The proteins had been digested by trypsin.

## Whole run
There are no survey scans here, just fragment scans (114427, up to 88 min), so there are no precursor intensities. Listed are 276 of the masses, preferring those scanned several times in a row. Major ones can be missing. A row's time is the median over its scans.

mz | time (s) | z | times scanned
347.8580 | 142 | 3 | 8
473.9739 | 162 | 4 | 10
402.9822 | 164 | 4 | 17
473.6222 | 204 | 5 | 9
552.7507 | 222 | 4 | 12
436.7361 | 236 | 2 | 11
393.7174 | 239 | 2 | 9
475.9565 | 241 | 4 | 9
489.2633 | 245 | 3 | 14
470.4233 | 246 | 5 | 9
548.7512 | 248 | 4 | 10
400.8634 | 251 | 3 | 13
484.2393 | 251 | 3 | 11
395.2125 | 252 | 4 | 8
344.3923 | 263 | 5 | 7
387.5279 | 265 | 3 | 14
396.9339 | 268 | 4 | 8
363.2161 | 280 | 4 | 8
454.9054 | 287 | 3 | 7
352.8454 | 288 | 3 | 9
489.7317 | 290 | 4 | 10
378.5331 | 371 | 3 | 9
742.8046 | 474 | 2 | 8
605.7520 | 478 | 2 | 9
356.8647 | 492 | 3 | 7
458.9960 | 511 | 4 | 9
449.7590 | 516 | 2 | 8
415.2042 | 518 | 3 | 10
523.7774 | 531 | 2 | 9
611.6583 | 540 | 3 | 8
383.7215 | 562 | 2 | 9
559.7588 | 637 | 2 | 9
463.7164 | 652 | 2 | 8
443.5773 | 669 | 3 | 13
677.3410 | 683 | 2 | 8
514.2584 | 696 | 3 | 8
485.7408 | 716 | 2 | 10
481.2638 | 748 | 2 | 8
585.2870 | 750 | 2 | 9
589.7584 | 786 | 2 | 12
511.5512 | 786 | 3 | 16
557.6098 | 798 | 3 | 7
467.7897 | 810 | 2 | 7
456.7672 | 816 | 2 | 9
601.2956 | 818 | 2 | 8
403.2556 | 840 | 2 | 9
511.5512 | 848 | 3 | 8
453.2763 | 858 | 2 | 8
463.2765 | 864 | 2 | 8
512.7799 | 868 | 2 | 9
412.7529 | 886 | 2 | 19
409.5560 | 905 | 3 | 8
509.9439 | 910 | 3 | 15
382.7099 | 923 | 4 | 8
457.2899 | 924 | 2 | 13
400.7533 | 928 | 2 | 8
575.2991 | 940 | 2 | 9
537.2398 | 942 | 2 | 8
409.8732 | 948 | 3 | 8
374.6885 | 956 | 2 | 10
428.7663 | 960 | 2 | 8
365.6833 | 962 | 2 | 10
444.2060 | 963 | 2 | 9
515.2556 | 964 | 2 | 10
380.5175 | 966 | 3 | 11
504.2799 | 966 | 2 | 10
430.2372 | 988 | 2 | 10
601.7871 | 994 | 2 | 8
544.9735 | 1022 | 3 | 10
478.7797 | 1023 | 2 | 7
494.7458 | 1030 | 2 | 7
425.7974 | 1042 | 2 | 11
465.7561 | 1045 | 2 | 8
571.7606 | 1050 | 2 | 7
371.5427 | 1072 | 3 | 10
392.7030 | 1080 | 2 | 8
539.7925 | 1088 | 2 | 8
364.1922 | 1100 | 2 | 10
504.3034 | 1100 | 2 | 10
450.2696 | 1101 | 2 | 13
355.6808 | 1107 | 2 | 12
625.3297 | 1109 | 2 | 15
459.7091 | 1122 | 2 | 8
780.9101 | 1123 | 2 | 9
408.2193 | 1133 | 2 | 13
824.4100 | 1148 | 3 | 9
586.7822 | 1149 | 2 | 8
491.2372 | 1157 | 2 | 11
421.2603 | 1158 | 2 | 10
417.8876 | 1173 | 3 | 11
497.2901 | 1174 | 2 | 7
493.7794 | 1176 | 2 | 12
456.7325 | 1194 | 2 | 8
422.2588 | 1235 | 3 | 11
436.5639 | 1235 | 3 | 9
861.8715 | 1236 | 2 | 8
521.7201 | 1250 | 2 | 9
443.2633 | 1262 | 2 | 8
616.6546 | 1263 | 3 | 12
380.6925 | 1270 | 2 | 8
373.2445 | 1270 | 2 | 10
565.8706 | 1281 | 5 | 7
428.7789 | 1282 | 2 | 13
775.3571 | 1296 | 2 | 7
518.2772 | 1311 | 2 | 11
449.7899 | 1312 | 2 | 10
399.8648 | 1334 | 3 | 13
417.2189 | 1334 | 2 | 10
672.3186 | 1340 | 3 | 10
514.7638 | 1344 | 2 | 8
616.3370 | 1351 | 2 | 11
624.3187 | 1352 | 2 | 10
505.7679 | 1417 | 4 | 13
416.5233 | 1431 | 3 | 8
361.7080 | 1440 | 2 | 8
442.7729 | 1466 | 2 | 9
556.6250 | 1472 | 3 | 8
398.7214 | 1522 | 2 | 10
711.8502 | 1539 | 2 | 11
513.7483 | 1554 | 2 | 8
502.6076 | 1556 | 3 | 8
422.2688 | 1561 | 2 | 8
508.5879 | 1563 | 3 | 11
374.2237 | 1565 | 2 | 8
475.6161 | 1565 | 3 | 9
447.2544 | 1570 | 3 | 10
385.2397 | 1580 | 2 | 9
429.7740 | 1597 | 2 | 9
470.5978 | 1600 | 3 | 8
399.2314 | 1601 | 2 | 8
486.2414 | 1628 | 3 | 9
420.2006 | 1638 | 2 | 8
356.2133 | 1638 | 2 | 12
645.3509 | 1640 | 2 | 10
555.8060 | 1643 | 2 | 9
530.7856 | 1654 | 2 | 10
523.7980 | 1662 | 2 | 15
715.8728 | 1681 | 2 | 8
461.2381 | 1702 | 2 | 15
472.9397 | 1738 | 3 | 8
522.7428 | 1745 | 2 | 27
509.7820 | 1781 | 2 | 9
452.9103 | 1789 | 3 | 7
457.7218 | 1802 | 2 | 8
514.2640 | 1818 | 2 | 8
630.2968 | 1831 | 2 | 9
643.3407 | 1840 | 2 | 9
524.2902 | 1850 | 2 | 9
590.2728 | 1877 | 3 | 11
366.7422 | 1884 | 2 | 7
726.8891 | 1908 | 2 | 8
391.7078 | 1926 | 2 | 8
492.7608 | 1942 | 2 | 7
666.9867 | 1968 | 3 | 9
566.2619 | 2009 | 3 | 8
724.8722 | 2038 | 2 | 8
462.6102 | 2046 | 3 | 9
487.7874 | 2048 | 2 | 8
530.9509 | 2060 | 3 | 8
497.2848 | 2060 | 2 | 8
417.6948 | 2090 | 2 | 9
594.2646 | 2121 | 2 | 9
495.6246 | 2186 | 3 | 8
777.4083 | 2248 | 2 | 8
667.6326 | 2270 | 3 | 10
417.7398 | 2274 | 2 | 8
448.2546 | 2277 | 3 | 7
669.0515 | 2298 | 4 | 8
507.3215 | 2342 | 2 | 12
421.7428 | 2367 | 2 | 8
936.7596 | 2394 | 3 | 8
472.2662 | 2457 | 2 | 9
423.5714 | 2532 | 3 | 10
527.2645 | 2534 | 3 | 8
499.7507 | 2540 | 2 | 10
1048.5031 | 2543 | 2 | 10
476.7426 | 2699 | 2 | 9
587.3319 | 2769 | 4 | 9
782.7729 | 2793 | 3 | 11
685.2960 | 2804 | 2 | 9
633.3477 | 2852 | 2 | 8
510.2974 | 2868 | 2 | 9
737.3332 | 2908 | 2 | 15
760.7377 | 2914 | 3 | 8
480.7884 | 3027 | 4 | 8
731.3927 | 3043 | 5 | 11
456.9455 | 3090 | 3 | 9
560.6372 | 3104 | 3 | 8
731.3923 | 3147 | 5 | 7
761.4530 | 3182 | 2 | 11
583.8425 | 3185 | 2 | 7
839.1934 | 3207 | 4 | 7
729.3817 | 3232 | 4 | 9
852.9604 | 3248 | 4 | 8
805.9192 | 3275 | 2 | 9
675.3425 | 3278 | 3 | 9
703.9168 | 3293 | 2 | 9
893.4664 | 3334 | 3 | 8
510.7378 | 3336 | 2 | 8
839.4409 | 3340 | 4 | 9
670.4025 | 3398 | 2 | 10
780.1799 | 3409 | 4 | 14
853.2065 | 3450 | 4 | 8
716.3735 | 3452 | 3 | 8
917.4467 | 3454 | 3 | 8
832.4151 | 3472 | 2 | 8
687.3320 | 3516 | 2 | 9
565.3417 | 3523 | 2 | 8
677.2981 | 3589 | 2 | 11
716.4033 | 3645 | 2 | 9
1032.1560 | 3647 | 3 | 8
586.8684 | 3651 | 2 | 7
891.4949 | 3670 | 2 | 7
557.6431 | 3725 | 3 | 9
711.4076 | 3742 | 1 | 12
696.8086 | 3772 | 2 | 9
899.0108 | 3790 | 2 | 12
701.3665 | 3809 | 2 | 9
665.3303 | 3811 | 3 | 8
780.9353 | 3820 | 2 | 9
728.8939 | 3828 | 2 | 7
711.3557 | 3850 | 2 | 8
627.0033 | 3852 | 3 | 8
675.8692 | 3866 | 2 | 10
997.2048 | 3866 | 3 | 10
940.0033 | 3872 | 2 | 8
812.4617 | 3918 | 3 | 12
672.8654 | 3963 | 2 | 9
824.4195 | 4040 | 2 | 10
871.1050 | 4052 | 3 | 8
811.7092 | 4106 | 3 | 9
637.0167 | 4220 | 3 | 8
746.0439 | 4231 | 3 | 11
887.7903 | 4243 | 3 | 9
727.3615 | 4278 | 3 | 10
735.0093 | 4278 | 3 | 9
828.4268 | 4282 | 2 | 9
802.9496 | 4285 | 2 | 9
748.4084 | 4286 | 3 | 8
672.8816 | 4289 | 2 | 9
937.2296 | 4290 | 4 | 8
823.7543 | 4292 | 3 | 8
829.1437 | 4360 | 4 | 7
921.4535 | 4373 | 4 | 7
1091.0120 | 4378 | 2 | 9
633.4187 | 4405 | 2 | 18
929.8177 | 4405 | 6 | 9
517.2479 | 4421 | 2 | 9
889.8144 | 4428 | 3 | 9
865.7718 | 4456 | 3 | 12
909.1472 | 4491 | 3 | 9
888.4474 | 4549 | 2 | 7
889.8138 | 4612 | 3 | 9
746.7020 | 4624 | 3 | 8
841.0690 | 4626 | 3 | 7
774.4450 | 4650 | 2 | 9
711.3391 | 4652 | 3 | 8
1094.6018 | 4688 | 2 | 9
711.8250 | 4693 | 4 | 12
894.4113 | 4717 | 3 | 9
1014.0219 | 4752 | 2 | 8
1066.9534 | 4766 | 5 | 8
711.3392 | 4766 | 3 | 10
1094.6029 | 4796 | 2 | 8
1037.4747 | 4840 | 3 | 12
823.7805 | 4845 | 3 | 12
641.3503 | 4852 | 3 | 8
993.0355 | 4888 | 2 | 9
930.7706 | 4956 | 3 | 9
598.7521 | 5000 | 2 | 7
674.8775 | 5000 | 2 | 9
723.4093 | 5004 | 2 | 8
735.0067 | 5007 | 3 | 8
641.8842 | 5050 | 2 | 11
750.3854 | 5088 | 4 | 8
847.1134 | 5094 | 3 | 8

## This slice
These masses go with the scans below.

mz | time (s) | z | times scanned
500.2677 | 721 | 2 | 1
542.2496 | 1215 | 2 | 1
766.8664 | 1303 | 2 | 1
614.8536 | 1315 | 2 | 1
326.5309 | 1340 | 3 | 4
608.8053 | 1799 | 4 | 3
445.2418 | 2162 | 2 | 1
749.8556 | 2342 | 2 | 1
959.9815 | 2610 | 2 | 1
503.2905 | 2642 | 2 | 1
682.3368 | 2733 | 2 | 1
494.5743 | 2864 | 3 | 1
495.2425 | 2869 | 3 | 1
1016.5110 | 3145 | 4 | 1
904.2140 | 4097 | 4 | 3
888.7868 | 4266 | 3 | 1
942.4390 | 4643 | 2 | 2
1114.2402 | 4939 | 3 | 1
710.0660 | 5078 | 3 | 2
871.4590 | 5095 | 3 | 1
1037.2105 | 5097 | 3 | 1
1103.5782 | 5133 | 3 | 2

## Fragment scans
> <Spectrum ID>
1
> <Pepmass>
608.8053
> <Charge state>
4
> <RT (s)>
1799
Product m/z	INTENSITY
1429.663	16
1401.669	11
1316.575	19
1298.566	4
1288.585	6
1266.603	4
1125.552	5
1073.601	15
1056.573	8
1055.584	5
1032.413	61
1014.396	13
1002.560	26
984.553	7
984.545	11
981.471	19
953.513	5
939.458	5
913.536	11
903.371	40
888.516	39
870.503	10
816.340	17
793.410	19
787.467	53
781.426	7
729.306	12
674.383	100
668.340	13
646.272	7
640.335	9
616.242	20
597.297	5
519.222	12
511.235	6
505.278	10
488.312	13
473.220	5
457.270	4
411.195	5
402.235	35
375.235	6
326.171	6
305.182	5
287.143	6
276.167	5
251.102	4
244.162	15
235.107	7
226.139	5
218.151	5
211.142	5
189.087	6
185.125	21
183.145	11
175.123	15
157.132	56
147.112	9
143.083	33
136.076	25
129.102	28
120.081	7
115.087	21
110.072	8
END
Peptide candidates: not identified
A peptide near this m/z would explain some peaks: AAANTLGELVTR, charge 2, m/z 608.34; its peaks: 143.083 b2, 276.167 y2, 375.235 y3, 674.383 y6, 787.467 y7, 888.516 y8, 1002.560 y9, 1073.601 y10

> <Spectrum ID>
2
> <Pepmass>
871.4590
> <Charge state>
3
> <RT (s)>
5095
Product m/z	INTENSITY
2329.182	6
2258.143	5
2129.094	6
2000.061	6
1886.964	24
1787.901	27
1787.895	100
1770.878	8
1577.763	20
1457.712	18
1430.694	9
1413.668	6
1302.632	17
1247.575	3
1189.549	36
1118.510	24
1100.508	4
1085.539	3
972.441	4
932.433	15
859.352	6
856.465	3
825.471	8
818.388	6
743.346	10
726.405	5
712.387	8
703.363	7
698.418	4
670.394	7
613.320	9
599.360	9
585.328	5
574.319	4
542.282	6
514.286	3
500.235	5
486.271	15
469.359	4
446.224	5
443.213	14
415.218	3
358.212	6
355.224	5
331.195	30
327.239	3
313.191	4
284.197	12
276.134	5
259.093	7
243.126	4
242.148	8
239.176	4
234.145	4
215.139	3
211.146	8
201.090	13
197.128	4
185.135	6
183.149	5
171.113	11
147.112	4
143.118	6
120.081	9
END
Peptide candidates:
1) IGIAEELVPLFQIAWNDEKDPSK (confidence 99%)
Ions assigned: 147.112 y1, 234.145 y2, 331.195 y3, 446.224 y4, 574.319 y5, 703.363 y6, 818.388 y7, 932.433 y8, 1118.510 y9, 1189.549 y10, 1302.632 y11, 1430.694 y12, 1577.763 y13, 1787.895 y15, 1886.964 y16, 2000.061 y17, 2129.094 y18, 2258.143 y19, 2329.182 y20, 171.113 b2, 284.197 b3, 613.320 b6, 726.405 b7, 825.471 b8, 313.191 y3-H2O, 1100.508 y9-H2O, 1413.668 y12-NH3, 1770.878 y15-NH3, 143.118 a2, 585.328 a6, 183.149 int PL-CO, 197.128 int VP, 211.146 int PL, 242.148 int QI, 259.093 int EE, 276.134 int FQ, 358.212 int PLF, 443.213 int IAEE, 486.271 int PLFQ, 599.360 int PLFQI, 670.394 int PLFQIA, 120.081 imm F

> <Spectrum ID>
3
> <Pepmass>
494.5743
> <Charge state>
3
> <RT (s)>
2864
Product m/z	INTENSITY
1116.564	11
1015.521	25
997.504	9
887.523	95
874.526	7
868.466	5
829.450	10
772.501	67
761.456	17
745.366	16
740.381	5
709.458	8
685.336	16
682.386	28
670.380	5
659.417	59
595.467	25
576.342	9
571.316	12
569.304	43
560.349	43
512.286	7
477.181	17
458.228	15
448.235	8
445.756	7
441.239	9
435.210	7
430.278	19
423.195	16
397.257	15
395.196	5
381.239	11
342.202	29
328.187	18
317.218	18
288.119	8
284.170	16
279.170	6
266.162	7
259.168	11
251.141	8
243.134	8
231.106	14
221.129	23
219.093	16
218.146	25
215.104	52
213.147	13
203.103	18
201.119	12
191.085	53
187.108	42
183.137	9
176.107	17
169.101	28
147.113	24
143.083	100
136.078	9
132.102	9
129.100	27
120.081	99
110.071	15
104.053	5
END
Peptide candidates:
1) SMFTEGFLGDLHK (confidence 85%)
2) TMFSEGFLGDLHK (confidence 15%)
The fragments do not clearly separate these candidates.
Ions assigned, taking the likeliest candidate: 147.113 y1, 284.170 y2, 397.257 y3, 512.286 y4, 569.304 y5, 682.386 y6, 829.450 y7, 1015.521 y9, 1116.564 y10, 266.162 y2-H2O, 868.466 y8-H2O, 997.504 y9-H2O, 191.085 a2, 288.119 int TEG, 104.053 imm M, 110.071 imm H, 120.081 imm F

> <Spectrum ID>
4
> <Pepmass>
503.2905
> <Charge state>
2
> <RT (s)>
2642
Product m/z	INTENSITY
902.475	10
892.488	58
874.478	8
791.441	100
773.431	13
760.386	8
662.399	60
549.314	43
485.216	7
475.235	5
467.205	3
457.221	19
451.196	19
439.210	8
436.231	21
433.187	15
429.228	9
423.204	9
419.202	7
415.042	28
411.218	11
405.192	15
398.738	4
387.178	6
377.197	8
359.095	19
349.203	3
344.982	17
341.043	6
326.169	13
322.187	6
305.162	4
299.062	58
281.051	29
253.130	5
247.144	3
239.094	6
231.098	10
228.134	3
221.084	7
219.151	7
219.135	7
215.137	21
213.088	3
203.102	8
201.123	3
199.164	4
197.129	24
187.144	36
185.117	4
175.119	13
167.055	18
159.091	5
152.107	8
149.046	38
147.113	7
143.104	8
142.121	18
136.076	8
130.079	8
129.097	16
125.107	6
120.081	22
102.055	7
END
Peptide candidates:
1) LTEILNFR (confidence 50%)
2) LTELLNFR (confidence 50%)
The I/L forms fit the peaks equally well.
Ions assigned, taking the likeliest candidate: 175.119 y1, 322.187 y2, 436.231 y3, 549.314 y4, 662.399 y5, 791.441 y6, 892.488 y7, 215.137 b2, 305.162 y2-NH3, 419.202 y3-NH3, 773.431 y6-H2O, 874.478 y7-H2O, 197.129 b2-H2O, 326.169 b3-H2O, 187.144 a2, 203.102 int TE-CO, 213.088 int TE-H2O, 228.134 int LN, 231.098 int TE, 102.055 imm E, 120.081 imm F

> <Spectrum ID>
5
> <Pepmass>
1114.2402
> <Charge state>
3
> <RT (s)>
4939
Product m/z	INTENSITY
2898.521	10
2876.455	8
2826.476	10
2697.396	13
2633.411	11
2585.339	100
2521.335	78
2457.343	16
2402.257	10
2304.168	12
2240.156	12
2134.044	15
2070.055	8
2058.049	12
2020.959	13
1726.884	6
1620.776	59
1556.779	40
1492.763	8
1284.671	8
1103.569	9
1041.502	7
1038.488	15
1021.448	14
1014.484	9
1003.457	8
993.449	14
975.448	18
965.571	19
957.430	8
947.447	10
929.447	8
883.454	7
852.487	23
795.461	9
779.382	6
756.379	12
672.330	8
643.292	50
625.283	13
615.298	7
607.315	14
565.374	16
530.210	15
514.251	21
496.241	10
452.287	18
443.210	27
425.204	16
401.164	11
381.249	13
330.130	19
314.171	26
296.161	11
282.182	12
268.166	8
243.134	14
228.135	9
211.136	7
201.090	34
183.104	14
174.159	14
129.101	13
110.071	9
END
Peptide candidates:
1) EAIEAEIPLAVAITEGIPQHDM(+15.99)LYIAEM(+15.99)LK (confidence 90%)
Ions assigned: 607.315 y5, 883.454 y7, 1620.776 y13, 2020.959 y17, 2134.044 y18, 2304.168 y20, 2585.339 y23, 2898.521 y26, 201.090 b2, 314.171 b3, 443.210 b4, 514.251 b5, 643.292 b6, 756.379 b7, 129.101 y1-H2O, 1556.779 y13-CH4SO, 1726.884 y15-CH4SO, 2070.055 y18-CH4SO, 2240.156 y20-CH4SO, 2521.335 y23-CH4SO, 1284.671 y23-NH3²⁺, 296.161 b3-H2O, 425.204 b4-H2O, 496.241 b5-H2O, 625.283 b6-H2O, 615.298 a6, 243.134 int IE, 268.166 int GIP, 282.182 int PLA, 330.130 int EAE, 381.249 int PLAV, 452.287 int PLAVA, 565.374 int PLAVAI, 110.071 imm H

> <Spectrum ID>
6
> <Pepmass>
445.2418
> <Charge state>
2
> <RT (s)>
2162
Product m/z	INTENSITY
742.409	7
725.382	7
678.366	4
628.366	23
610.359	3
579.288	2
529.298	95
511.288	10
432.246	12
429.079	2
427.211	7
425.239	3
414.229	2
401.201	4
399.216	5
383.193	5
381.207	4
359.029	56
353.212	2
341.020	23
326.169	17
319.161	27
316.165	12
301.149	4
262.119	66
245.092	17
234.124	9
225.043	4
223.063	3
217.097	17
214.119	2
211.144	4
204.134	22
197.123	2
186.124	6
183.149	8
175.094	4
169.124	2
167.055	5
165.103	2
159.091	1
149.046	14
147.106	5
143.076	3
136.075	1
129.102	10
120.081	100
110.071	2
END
Peptide candidates:
1) FNVPLDGK (confidence 99%)
Ions assigned: 204.134 y2, 319.161 y3, 432.246 y4, 529.298 y5, 628.366 y6, 742.409 y7, 262.119 b2, 129.102 y1-H2O, 186.124 y2-H2O, 301.149 y3-H2O, 511.288 y5-H2O, 610.359 y6-H2O, 725.382 y7-NH3, 245.092 b2-NH3, 234.124 a2, 183.149 int PL-CO, 211.144 int PL, 214.119 int NV, 326.169 int PLD, 383.193 int PLDG, 425.239 int VPLD, 120.081 imm F

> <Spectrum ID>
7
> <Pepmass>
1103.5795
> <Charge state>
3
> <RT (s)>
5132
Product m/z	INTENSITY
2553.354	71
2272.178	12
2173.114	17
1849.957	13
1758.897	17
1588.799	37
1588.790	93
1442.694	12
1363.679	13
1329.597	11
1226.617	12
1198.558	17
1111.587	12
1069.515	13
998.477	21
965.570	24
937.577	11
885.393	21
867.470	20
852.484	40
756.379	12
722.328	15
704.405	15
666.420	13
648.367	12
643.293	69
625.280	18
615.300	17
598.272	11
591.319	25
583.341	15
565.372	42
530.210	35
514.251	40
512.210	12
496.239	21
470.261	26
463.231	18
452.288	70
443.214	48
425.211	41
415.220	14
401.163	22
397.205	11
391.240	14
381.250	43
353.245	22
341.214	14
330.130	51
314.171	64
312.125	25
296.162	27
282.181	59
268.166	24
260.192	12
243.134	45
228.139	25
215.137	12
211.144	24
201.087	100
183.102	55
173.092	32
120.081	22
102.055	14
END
Against scan 5, this peptide measures about 31.98 Da lighter. Shared peaks include that scan's b2, b3, b4, b5, b6 and b7. Shifted by that mass: scan 5's y13 to 1588.790, y20 to 2272.178, y23 to 2553.354.
Peptide candidates:
1) EAIEAEIPLAVAITEGIPQHDMLYIAEMLK (confidence 99%)
Ions assigned: 391.240 y3, 591.319 y5, 296.162 y5²⁺, 704.405 y6, 867.470 y7, 1111.587 y9, 1226.617 y10, 1363.679 y11, 1588.790 y13, 1758.897 y15, 2173.114 y19, 2272.178 y20, 2553.354 y23, 201.087 b2, 314.171 b3, 443.214 b4, 514.251 b5, 643.293 b6, 756.379 b7, 496.239 b5-H2O, 625.280 b6-H2O, 102.055 a1, 173.092 a2, 415.220 a4, 615.300 a6, 211.144 int IP, 243.134 int IE, 268.166 int GIP, 282.181 int PLA, 330.130 int EAE, 381.250 int PLAV, 452.288 int PLAVA, 565.372 int PLAVAI, 722.328 int PQHDML

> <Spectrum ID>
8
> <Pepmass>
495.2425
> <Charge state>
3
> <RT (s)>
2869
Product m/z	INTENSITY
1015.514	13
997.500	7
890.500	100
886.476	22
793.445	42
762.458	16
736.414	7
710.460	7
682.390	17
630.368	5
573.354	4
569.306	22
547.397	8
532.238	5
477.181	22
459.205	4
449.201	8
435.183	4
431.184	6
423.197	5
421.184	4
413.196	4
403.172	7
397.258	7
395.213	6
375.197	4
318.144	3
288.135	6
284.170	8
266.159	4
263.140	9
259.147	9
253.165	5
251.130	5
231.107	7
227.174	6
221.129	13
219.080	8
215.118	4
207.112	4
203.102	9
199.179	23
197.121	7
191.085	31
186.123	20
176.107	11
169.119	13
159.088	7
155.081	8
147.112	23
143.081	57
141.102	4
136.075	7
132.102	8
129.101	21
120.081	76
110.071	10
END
Peptide candidates:
1) SMFTEGFLGDLHK picked at isotope +2 (confidence 99%)
Ions assigned: 147.112 y1, 284.170 y2, 397.258 y3, 569.306 y5, 682.390 y6, 886.476 y8, 1015.514 y9, 219.080 b2, 129.101 y1-H2O, 266.159 y2-H2O, 997.500 y9-H2O, 191.085 a2, 423.197 int GDLH, 110.071 imm H, 120.081 imm F

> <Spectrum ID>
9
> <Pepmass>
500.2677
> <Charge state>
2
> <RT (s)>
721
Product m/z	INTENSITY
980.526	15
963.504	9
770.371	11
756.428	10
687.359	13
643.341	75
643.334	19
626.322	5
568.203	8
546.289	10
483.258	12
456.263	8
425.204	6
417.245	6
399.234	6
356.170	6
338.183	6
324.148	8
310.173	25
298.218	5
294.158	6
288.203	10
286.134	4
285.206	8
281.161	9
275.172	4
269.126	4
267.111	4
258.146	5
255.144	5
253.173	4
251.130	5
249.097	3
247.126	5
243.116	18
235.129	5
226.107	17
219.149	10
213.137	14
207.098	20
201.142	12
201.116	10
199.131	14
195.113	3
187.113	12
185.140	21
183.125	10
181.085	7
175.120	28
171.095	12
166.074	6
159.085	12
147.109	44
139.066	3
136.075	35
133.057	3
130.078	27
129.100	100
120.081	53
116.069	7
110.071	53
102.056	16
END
Peptide candidates:
1) QNIPEELR picked at isotope +1 (confidence 99%)
Ions assigned: 175.120 y1, 288.203 y2, 417.245 y3, 546.289 y4, 643.341 y5, 756.428 y6, 399.234 y3-H2O, 626.322 y5-NH3, 338.183 b3-H2O, 102.056 imm E

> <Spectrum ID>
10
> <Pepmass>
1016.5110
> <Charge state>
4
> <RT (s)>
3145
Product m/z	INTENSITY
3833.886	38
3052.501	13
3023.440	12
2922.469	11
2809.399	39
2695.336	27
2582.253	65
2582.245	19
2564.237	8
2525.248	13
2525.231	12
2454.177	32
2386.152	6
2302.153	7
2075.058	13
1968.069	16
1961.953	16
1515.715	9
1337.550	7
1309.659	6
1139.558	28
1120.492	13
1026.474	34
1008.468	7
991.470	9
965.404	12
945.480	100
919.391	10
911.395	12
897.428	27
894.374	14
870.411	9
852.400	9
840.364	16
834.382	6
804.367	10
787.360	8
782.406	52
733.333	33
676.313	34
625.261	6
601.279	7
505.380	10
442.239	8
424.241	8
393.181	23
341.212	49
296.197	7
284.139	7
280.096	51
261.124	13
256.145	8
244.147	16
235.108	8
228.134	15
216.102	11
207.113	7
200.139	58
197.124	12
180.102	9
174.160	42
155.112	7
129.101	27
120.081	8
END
Peptide candidates:
1) NIPVVQTASKPWSTDENLAHISYEAGILEDPDQTPPK picked at isotope +2 (confidence 85%)
2) none of these (confidence 15%)
Ions assigned: 341.212 y3, 782.406 y7, 897.428 y8, 1026.474 y9, 1139.558 y10, 1309.659 y12, 3023.440 y27, 1008.468 y27³⁺, 3833.886 y35, 228.134 b2, 2302.153 b21, 2809.399 b26, 2922.469 b27, 129.101 y1-H2O, 200.139 a2, 296.197 int PVV

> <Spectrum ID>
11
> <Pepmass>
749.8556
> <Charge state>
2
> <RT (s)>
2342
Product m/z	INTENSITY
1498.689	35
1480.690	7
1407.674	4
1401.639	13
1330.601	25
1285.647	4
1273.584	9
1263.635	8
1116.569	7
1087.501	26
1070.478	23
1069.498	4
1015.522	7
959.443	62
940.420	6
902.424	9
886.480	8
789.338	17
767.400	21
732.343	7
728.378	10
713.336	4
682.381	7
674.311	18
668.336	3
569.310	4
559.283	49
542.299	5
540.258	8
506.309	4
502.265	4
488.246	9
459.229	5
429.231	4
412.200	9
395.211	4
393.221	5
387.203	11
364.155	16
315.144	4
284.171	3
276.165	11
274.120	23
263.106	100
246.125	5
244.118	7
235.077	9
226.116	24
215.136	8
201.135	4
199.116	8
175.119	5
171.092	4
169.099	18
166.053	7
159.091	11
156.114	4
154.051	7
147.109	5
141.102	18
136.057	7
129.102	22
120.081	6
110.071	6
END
Peptide candidates:
1) SM(+15.99)FTEGFLGDLHK picked at isotope +1 (confidence 90%)
Ions assigned: 284.171 y2, 569.310 y5, 682.381 y6, 886.480 y8, 1015.522 y9, 1116.569 y10, 1263.635 y11, 235.077 b2, 129.102 y1-H2O, 110.071 imm H, 120.081 imm F

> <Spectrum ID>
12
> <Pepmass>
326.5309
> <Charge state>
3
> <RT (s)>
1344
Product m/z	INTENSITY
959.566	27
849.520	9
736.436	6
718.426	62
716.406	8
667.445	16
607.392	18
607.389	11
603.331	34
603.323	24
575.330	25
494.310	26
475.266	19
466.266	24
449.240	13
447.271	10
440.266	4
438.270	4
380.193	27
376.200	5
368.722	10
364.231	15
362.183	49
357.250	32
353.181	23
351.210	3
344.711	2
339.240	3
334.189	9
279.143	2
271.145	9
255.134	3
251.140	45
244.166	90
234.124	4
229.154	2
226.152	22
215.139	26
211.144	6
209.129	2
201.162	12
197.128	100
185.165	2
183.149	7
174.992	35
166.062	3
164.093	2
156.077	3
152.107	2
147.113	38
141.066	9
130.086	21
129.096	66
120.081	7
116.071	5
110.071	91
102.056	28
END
Peptide candidates:
1) QLELHLPK (confidence 99%)
Ions assigned: 147.113 y1, 244.166 y2, 357.250 y3, 494.310 y4, 607.392 y5, 736.436 y6, 368.722 y6²⁺, 849.520 y7, 130.086 y1-NH3, 339.240 y3-H2O, 718.426 y6-H2O, 353.181 b3-H2O, 466.266 b4-H2O, 603.323 b5-H2O, 716.406 b6-H2O, 183.149 int LP-CO, 211.144 int LP, 362.183 int ELH-H2O, 380.193 int ELH, 102.056 imm E, 110.071 imm H

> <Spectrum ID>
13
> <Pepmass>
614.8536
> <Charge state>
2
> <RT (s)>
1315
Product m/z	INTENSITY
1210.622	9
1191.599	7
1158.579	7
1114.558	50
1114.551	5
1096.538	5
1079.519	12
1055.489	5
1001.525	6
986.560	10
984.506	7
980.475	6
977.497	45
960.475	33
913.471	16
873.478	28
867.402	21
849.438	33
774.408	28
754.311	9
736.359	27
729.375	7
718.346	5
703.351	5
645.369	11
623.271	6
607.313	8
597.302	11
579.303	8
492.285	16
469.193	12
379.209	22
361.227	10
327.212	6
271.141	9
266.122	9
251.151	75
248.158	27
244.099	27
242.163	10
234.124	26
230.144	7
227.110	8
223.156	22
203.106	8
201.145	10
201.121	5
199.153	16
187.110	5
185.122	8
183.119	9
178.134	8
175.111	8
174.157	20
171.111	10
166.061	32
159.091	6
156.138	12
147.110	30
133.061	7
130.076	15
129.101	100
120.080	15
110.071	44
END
Peptide candidates:
1) LIQVANAELEK picked at isotope +1 (confidence 80%)
2) none of these (confidence 20%)
Ions assigned: 147.110 y1, 703.351 y6, 774.408 y7, 873.478 y8, 1001.525 y9, 129.101 y1-H2O, 984.506 y9-NH3

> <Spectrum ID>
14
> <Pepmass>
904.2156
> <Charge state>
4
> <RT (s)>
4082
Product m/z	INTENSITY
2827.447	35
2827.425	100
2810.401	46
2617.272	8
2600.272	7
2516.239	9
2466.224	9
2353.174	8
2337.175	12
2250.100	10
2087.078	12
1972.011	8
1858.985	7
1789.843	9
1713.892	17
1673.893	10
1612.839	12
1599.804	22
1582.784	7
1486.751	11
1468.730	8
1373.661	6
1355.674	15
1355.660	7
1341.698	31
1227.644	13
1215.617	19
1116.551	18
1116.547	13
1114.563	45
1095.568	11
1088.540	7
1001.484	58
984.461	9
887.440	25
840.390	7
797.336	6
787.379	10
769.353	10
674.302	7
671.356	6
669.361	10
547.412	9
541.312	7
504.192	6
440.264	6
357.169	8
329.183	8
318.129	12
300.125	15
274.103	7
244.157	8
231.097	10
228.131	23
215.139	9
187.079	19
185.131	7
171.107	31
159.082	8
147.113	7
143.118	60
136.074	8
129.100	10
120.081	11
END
Peptide candidates:
1) AVGESTEIPLTYYHNNIVGTLNLLNSMQTHGVK (confidence 99%)
Ions assigned: 147.113 y1, 440.264 y4, 541.312 y5, 669.361 y6, 887.440 y8, 1001.484 y9, 1114.563 y10, 1227.644 y11, 1341.698 y12, 671.356 y12²⁺, 1612.839 y15, 1095.568 y20²⁺, 2353.174 y21, 2516.239 y22, 2617.272 y23, 2827.447 y25, 228.131 b3, 674.302 b7, 787.379 b8, 1789.843 b16, 984.461 y9-NH3, 2600.272 y23-NH3, 2810.401 y25-NH3, 1355.674 b25-NH3²⁺, 143.118 a2, 215.139 int LT, 231.097 int TE, 274.103 int GES, 318.129 int EST, 329.183 int TLN, 136.074 imm Y

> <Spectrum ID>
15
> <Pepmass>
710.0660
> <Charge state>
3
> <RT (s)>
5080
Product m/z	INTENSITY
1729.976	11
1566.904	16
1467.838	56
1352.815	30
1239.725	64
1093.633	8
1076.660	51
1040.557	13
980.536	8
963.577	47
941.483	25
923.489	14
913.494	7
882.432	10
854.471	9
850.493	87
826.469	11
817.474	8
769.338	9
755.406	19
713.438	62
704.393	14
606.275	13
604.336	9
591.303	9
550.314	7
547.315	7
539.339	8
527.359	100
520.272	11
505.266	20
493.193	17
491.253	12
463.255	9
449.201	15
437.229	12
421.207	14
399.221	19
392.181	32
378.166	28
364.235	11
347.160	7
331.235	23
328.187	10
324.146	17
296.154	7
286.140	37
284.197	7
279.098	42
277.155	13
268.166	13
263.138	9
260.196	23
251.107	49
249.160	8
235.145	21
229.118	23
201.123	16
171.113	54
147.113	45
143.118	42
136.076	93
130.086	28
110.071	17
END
Peptide candidates:
1) LGLDYVDLYLIHWPVALK (confidence 99%)
Ions assigned: 147.113 y1, 260.196 y2, 331.235 y3, 527.359 y5, 713.438 y6, 850.493 y7, 963.577 y8, 1076.660 y9, 1239.725 y10, 1352.815 y11, 1467.838 y12, 1566.904 y13, 1729.976 y14, 171.113 b2, 284.197 b3, 399.221 b4, 130.086 y1-NH3, 143.118 a2, 704.393 prec-NH3³⁺, 201.123 int LD-CO, 229.118 int LD, 235.145 int YV-CO, 249.160 int LY-CO, 263.138 int YV, 268.166 int PVA, 277.155 int LY, 279.098 int DY, 286.140 int GLD, 324.146 int HW, 328.187 int VDL, 364.235 int LIH, 378.166 int DYV, 392.181 int LDY, 437.229 int IHW, 449.201 int GLDY, 491.253 int LDYV, 493.193 int DYVD, 505.266 int DLYL, 550.314 int LIHW, 110.071 imm H, 136.076 imm Y

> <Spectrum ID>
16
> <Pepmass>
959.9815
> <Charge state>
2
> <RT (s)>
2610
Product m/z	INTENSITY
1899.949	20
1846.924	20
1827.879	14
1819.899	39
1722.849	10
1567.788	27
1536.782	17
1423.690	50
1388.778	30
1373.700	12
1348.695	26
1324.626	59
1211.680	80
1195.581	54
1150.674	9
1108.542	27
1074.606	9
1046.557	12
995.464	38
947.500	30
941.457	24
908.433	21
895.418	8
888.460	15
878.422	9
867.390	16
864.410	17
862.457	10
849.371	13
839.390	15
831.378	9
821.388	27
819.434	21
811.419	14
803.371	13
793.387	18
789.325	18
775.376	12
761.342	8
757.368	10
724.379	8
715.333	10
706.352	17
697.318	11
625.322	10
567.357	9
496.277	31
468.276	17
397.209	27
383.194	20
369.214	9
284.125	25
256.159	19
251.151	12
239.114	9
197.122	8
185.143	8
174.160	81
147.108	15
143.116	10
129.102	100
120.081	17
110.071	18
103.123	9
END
Peptide candidates:
1) VPGEIVESLSSSEESITR (confidence 99%)
Ions assigned: 908.433 y8, 995.464 y9, 1108.542 y10, 1195.581 y11, 1324.626 y12, 1423.690 y13, 1536.782 y14, 1722.849 y16, 1819.899 y17, 383.194 b4, 496.277 b5, 724.379 b7, 811.419 b8, 284.125 int PGE, 397.209 int PGEI, 625.322 int PGEIVE

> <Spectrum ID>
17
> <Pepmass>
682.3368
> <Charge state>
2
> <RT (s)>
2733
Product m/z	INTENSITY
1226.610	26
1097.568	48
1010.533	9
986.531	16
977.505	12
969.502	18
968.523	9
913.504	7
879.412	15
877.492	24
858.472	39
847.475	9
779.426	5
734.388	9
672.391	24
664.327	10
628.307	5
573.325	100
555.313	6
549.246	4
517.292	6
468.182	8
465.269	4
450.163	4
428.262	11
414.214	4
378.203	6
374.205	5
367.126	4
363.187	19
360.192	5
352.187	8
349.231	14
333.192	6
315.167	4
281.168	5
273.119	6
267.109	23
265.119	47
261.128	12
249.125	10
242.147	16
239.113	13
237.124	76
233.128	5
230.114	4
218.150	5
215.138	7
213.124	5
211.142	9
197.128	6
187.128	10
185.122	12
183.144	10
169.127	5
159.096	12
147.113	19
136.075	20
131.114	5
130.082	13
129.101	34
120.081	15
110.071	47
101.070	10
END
Peptide candidates:
1) HESYLSILMDR (confidence 90%)
Ions assigned: 734.388 y6, 847.475 y7, 1010.533 y8, 1097.568 y9, 1226.610 y10, 267.109 b2, 273.119 y2-NH3, 239.113 a2, 110.071 imm H, 136.075 imm Y
Probably mixed in: TYIQWVPISEK, charge 2, m/z 682.37; its peaks: 147.113 y1, 265.119 b2, 363.187 y3, 378.203 b3, 573.325 y5, 672.391 y6, 858.472 y7, 986.531 y8

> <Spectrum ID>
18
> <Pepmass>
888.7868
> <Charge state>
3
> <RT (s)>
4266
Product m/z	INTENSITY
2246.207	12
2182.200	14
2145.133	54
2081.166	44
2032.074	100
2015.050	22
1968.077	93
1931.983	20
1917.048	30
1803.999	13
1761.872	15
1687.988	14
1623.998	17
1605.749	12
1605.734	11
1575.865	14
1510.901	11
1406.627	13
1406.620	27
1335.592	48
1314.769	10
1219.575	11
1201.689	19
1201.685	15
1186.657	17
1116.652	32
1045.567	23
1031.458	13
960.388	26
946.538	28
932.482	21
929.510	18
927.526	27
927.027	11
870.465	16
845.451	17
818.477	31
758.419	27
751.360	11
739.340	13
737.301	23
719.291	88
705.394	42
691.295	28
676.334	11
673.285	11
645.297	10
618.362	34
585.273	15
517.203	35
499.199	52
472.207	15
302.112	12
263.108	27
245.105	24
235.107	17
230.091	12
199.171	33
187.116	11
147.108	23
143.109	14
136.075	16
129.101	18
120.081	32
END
Peptide candidates:
1) DFLGDTHSSIFDAAAGIQLSPQFVK (confidence 90%)
Ions assigned: 618.362 y5, 705.394 y6, 818.477 y7, 946.538 y8, 1116.652 y10, 263.108 b2, 960.388 b9, 1335.592 b12, 1406.620 b13, 739.340 b14²⁺, 1605.734 b16, 129.101 y1-H2O, 929.510 y8-NH3, 235.107 a2, 120.081 imm F

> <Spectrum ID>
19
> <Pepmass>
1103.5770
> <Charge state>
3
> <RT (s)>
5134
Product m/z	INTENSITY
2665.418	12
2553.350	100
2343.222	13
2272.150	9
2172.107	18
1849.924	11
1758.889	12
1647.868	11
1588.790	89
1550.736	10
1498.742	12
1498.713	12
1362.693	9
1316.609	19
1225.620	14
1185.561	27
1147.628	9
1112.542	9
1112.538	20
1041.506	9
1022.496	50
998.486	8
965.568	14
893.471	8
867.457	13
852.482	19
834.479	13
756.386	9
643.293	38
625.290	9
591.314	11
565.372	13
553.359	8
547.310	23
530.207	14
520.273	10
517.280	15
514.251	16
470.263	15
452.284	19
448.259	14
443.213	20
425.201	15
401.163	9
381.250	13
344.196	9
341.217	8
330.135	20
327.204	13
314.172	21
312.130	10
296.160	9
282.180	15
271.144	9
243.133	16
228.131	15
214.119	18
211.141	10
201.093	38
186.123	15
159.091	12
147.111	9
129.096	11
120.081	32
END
The same precursor as scan 7 and at about the same time. The peaks in common include scan 7's b7, y5, y5²⁺, y7, y13, y15, y20 and y23.
Peptide candidates:
1) EAIEAEIPLAVAITEGIPQHDMLYIAEMLK (confidence 90%)
Ions assigned: 147.111 y1, 520.273 y4, 591.314 y5, 296.160 y5²⁺, 867.457 y7, 1588.790 y13, 1758.889 y15, 2272.150 y20, 2343.222 y21, 2553.350 y23, 314.172 b3, 443.213 b4, 514.251 b5, 643.293 b6, 756.386 b7, 344.196 y6-NH3²⁺, 425.201 b4-H2O, 625.290 b6-H2O, 282.180 int PLA, 381.250 int PLAV, 452.284 int PLAVA, 565.372 int PLAVAI

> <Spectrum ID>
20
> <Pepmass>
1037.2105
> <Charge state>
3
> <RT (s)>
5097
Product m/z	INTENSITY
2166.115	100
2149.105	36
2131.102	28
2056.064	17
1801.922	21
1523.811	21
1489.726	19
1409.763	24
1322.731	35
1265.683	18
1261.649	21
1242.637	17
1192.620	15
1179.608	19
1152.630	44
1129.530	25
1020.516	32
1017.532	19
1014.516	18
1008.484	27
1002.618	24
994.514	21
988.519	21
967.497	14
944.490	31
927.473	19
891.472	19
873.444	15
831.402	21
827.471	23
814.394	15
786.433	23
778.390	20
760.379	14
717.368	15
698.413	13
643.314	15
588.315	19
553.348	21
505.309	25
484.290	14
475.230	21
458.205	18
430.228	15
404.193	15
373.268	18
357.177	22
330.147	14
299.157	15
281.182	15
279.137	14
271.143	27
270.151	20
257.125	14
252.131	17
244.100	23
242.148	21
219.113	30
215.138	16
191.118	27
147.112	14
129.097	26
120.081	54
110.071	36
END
Peptide candidates:
1) AFANALDQIPMTLAENSGLDPIETLSHLK (confidence 90%)
Ions assigned: 147.112 y1, 484.290 y4, 698.413 y6, 827.471 y7, 1152.630 y10, 1322.731 y12, 1409.763 y13, 1523.811 y14, 2166.115 y20, 1261.649 y23²⁺, 219.113 b2, 404.193 b4, 475.230 b5, 588.315 b6, 831.402 b8, 944.490 b9, 2149.105 y20-NH3, 458.205 b5-NH3, 191.118 a2, 215.138 int TL, 242.148 int QI, 257.125 int ANA, 330.147 int PMT, 357.177 int LDQ, 643.314 int PMTLAE, 110.071 imm H, 120.081 imm F

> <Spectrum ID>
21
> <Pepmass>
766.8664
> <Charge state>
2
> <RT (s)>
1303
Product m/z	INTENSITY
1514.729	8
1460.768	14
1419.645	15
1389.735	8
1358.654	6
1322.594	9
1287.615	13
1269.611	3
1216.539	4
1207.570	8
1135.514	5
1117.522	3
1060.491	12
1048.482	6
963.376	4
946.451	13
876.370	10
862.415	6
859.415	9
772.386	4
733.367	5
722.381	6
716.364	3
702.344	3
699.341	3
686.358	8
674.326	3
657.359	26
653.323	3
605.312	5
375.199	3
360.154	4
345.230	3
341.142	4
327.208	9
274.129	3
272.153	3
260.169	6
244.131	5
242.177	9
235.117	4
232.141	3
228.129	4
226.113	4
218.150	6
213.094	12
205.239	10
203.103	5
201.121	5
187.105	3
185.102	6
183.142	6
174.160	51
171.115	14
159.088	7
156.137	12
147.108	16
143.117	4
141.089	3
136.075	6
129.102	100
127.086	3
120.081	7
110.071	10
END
Peptide candidates:
1) LPDFNSSDPNEVAK (confidence 99%)
Ions assigned: 218.150 y2, 657.359 y6, 772.386 y7, 859.415 y8, 946.451 y9, 1060.491 y10, 1207.570 y11, 1322.594 y12, 1419.645 y13, 674.326 b6, 876.370 b8, 129.102 y1-H2O, 201.121 y2-NH3, 360.154 int PDF, 120.081 imm F

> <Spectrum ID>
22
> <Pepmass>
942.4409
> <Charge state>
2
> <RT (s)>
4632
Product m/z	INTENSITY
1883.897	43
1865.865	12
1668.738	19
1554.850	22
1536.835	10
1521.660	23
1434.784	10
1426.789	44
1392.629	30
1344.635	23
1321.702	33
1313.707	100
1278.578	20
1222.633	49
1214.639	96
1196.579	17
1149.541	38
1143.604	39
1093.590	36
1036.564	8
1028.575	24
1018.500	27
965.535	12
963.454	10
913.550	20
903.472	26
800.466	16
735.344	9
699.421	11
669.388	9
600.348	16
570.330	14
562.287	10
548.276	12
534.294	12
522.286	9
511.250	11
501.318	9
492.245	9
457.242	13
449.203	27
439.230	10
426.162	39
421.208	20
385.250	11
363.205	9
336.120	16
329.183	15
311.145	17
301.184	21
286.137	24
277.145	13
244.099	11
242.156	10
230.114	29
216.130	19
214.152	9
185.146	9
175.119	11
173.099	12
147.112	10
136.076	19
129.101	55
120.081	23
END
Peptide candidates:
1) SKFENEMDSFFSLFR (confidence 90%)
Ions assigned: 175.119 y1, 903.472 y7, 1018.500 y8, 1149.541 y9, 1278.578 y10, 1392.629 y11, 1521.660 y12, 1668.738 y13, 363.205 b3, 492.245 b4, 120.081 imm F
Probably mixed in: TAGVQIVADDLTVTNPLR, charge 2, m/z 942.01; its peaks: 230.114 b3, 329.183 b4, 457.242 b5, 600.348 y5, 800.466 y7, 913.550 y8, 1028.575 y9, 1143.604 y10, 1214.639 y11, 1313.707 y12, 1426.789 y13, 1554.850 y14

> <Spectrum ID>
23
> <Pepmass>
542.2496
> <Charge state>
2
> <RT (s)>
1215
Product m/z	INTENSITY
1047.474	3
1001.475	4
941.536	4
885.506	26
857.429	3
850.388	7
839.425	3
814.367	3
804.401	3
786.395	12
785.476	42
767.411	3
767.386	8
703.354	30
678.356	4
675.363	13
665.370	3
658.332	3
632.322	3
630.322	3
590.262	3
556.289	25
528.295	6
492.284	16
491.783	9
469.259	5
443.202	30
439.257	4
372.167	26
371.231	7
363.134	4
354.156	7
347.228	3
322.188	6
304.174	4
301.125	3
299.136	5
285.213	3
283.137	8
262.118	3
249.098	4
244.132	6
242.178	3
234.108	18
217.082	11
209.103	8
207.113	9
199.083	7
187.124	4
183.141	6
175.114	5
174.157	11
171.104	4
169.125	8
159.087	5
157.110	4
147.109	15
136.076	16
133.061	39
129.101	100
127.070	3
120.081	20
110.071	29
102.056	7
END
Peptide candidates:
1) AYHALFM(+15.99)TN (confidence 99%)
Ions assigned: 133.061 y1, 234.108 y2, 372.167 b3, 443.202 b4, 556.289 b5, 703.354 b6, 850.388 b7, 217.082 y2-NH3, 363.134 y3-H2O, 354.156 b3-H2O, 786.395 b7-CH4SO, 207.113 a2, 528.295 a5, 675.363 a6, 322.188 int HAL, 469.259 int HALF, 110.071 imm H, 120.081 imm F, 136.076 imm Y

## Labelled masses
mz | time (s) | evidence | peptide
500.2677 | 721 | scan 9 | QNIPEELR picked at isotope +1
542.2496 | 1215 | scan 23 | AYHALFM(+15.99)TN
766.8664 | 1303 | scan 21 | LPDFNSSDPNEVAK
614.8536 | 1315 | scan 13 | LIQVANAELEK picked at isotope +1 (uncertain)
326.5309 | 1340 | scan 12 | QLELHLPK
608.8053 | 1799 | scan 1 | unassigned
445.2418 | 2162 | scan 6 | FNVPLDGK
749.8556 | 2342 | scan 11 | SM(+15.99)FTEGFLGDLHK picked at isotope +1
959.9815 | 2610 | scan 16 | VPGEIVESLSSSEESITR
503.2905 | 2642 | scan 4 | LTEILNFR (I or L uncertain)
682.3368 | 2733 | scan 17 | HESYLSILMDR
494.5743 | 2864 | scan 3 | SMFTEGFLGDLHK
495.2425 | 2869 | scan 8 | SMFTEGFLGDLHK picked at isotope +2
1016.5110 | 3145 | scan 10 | NIPVVQTASKPWSTDENLAHISYEAGILEDPDQTPPK picked at isotope +2
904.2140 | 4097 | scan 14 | AVGESTEIPLTYYHNNIVGTLNLLNSMQTHGVK
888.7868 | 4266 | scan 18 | DFLGDTHSSIFDAAAGIQLSPQFVK
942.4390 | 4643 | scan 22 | SKFENEMDSFFSLFR
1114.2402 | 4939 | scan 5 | EAIEAEIPLAVAITEGIPQHDM(+15.99)LYIAEM(+15.99)LK
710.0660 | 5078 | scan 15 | LGLDYVDLYLIHWPVALK
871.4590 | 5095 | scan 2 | IGIAEELVPLFQIAWNDEKDPSK
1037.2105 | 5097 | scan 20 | AFANALDQIPMTLAENSGLDPIETLSHLK
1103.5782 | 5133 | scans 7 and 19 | EAIEAEIPLAVAITEGIPQHDMLYIAEMLK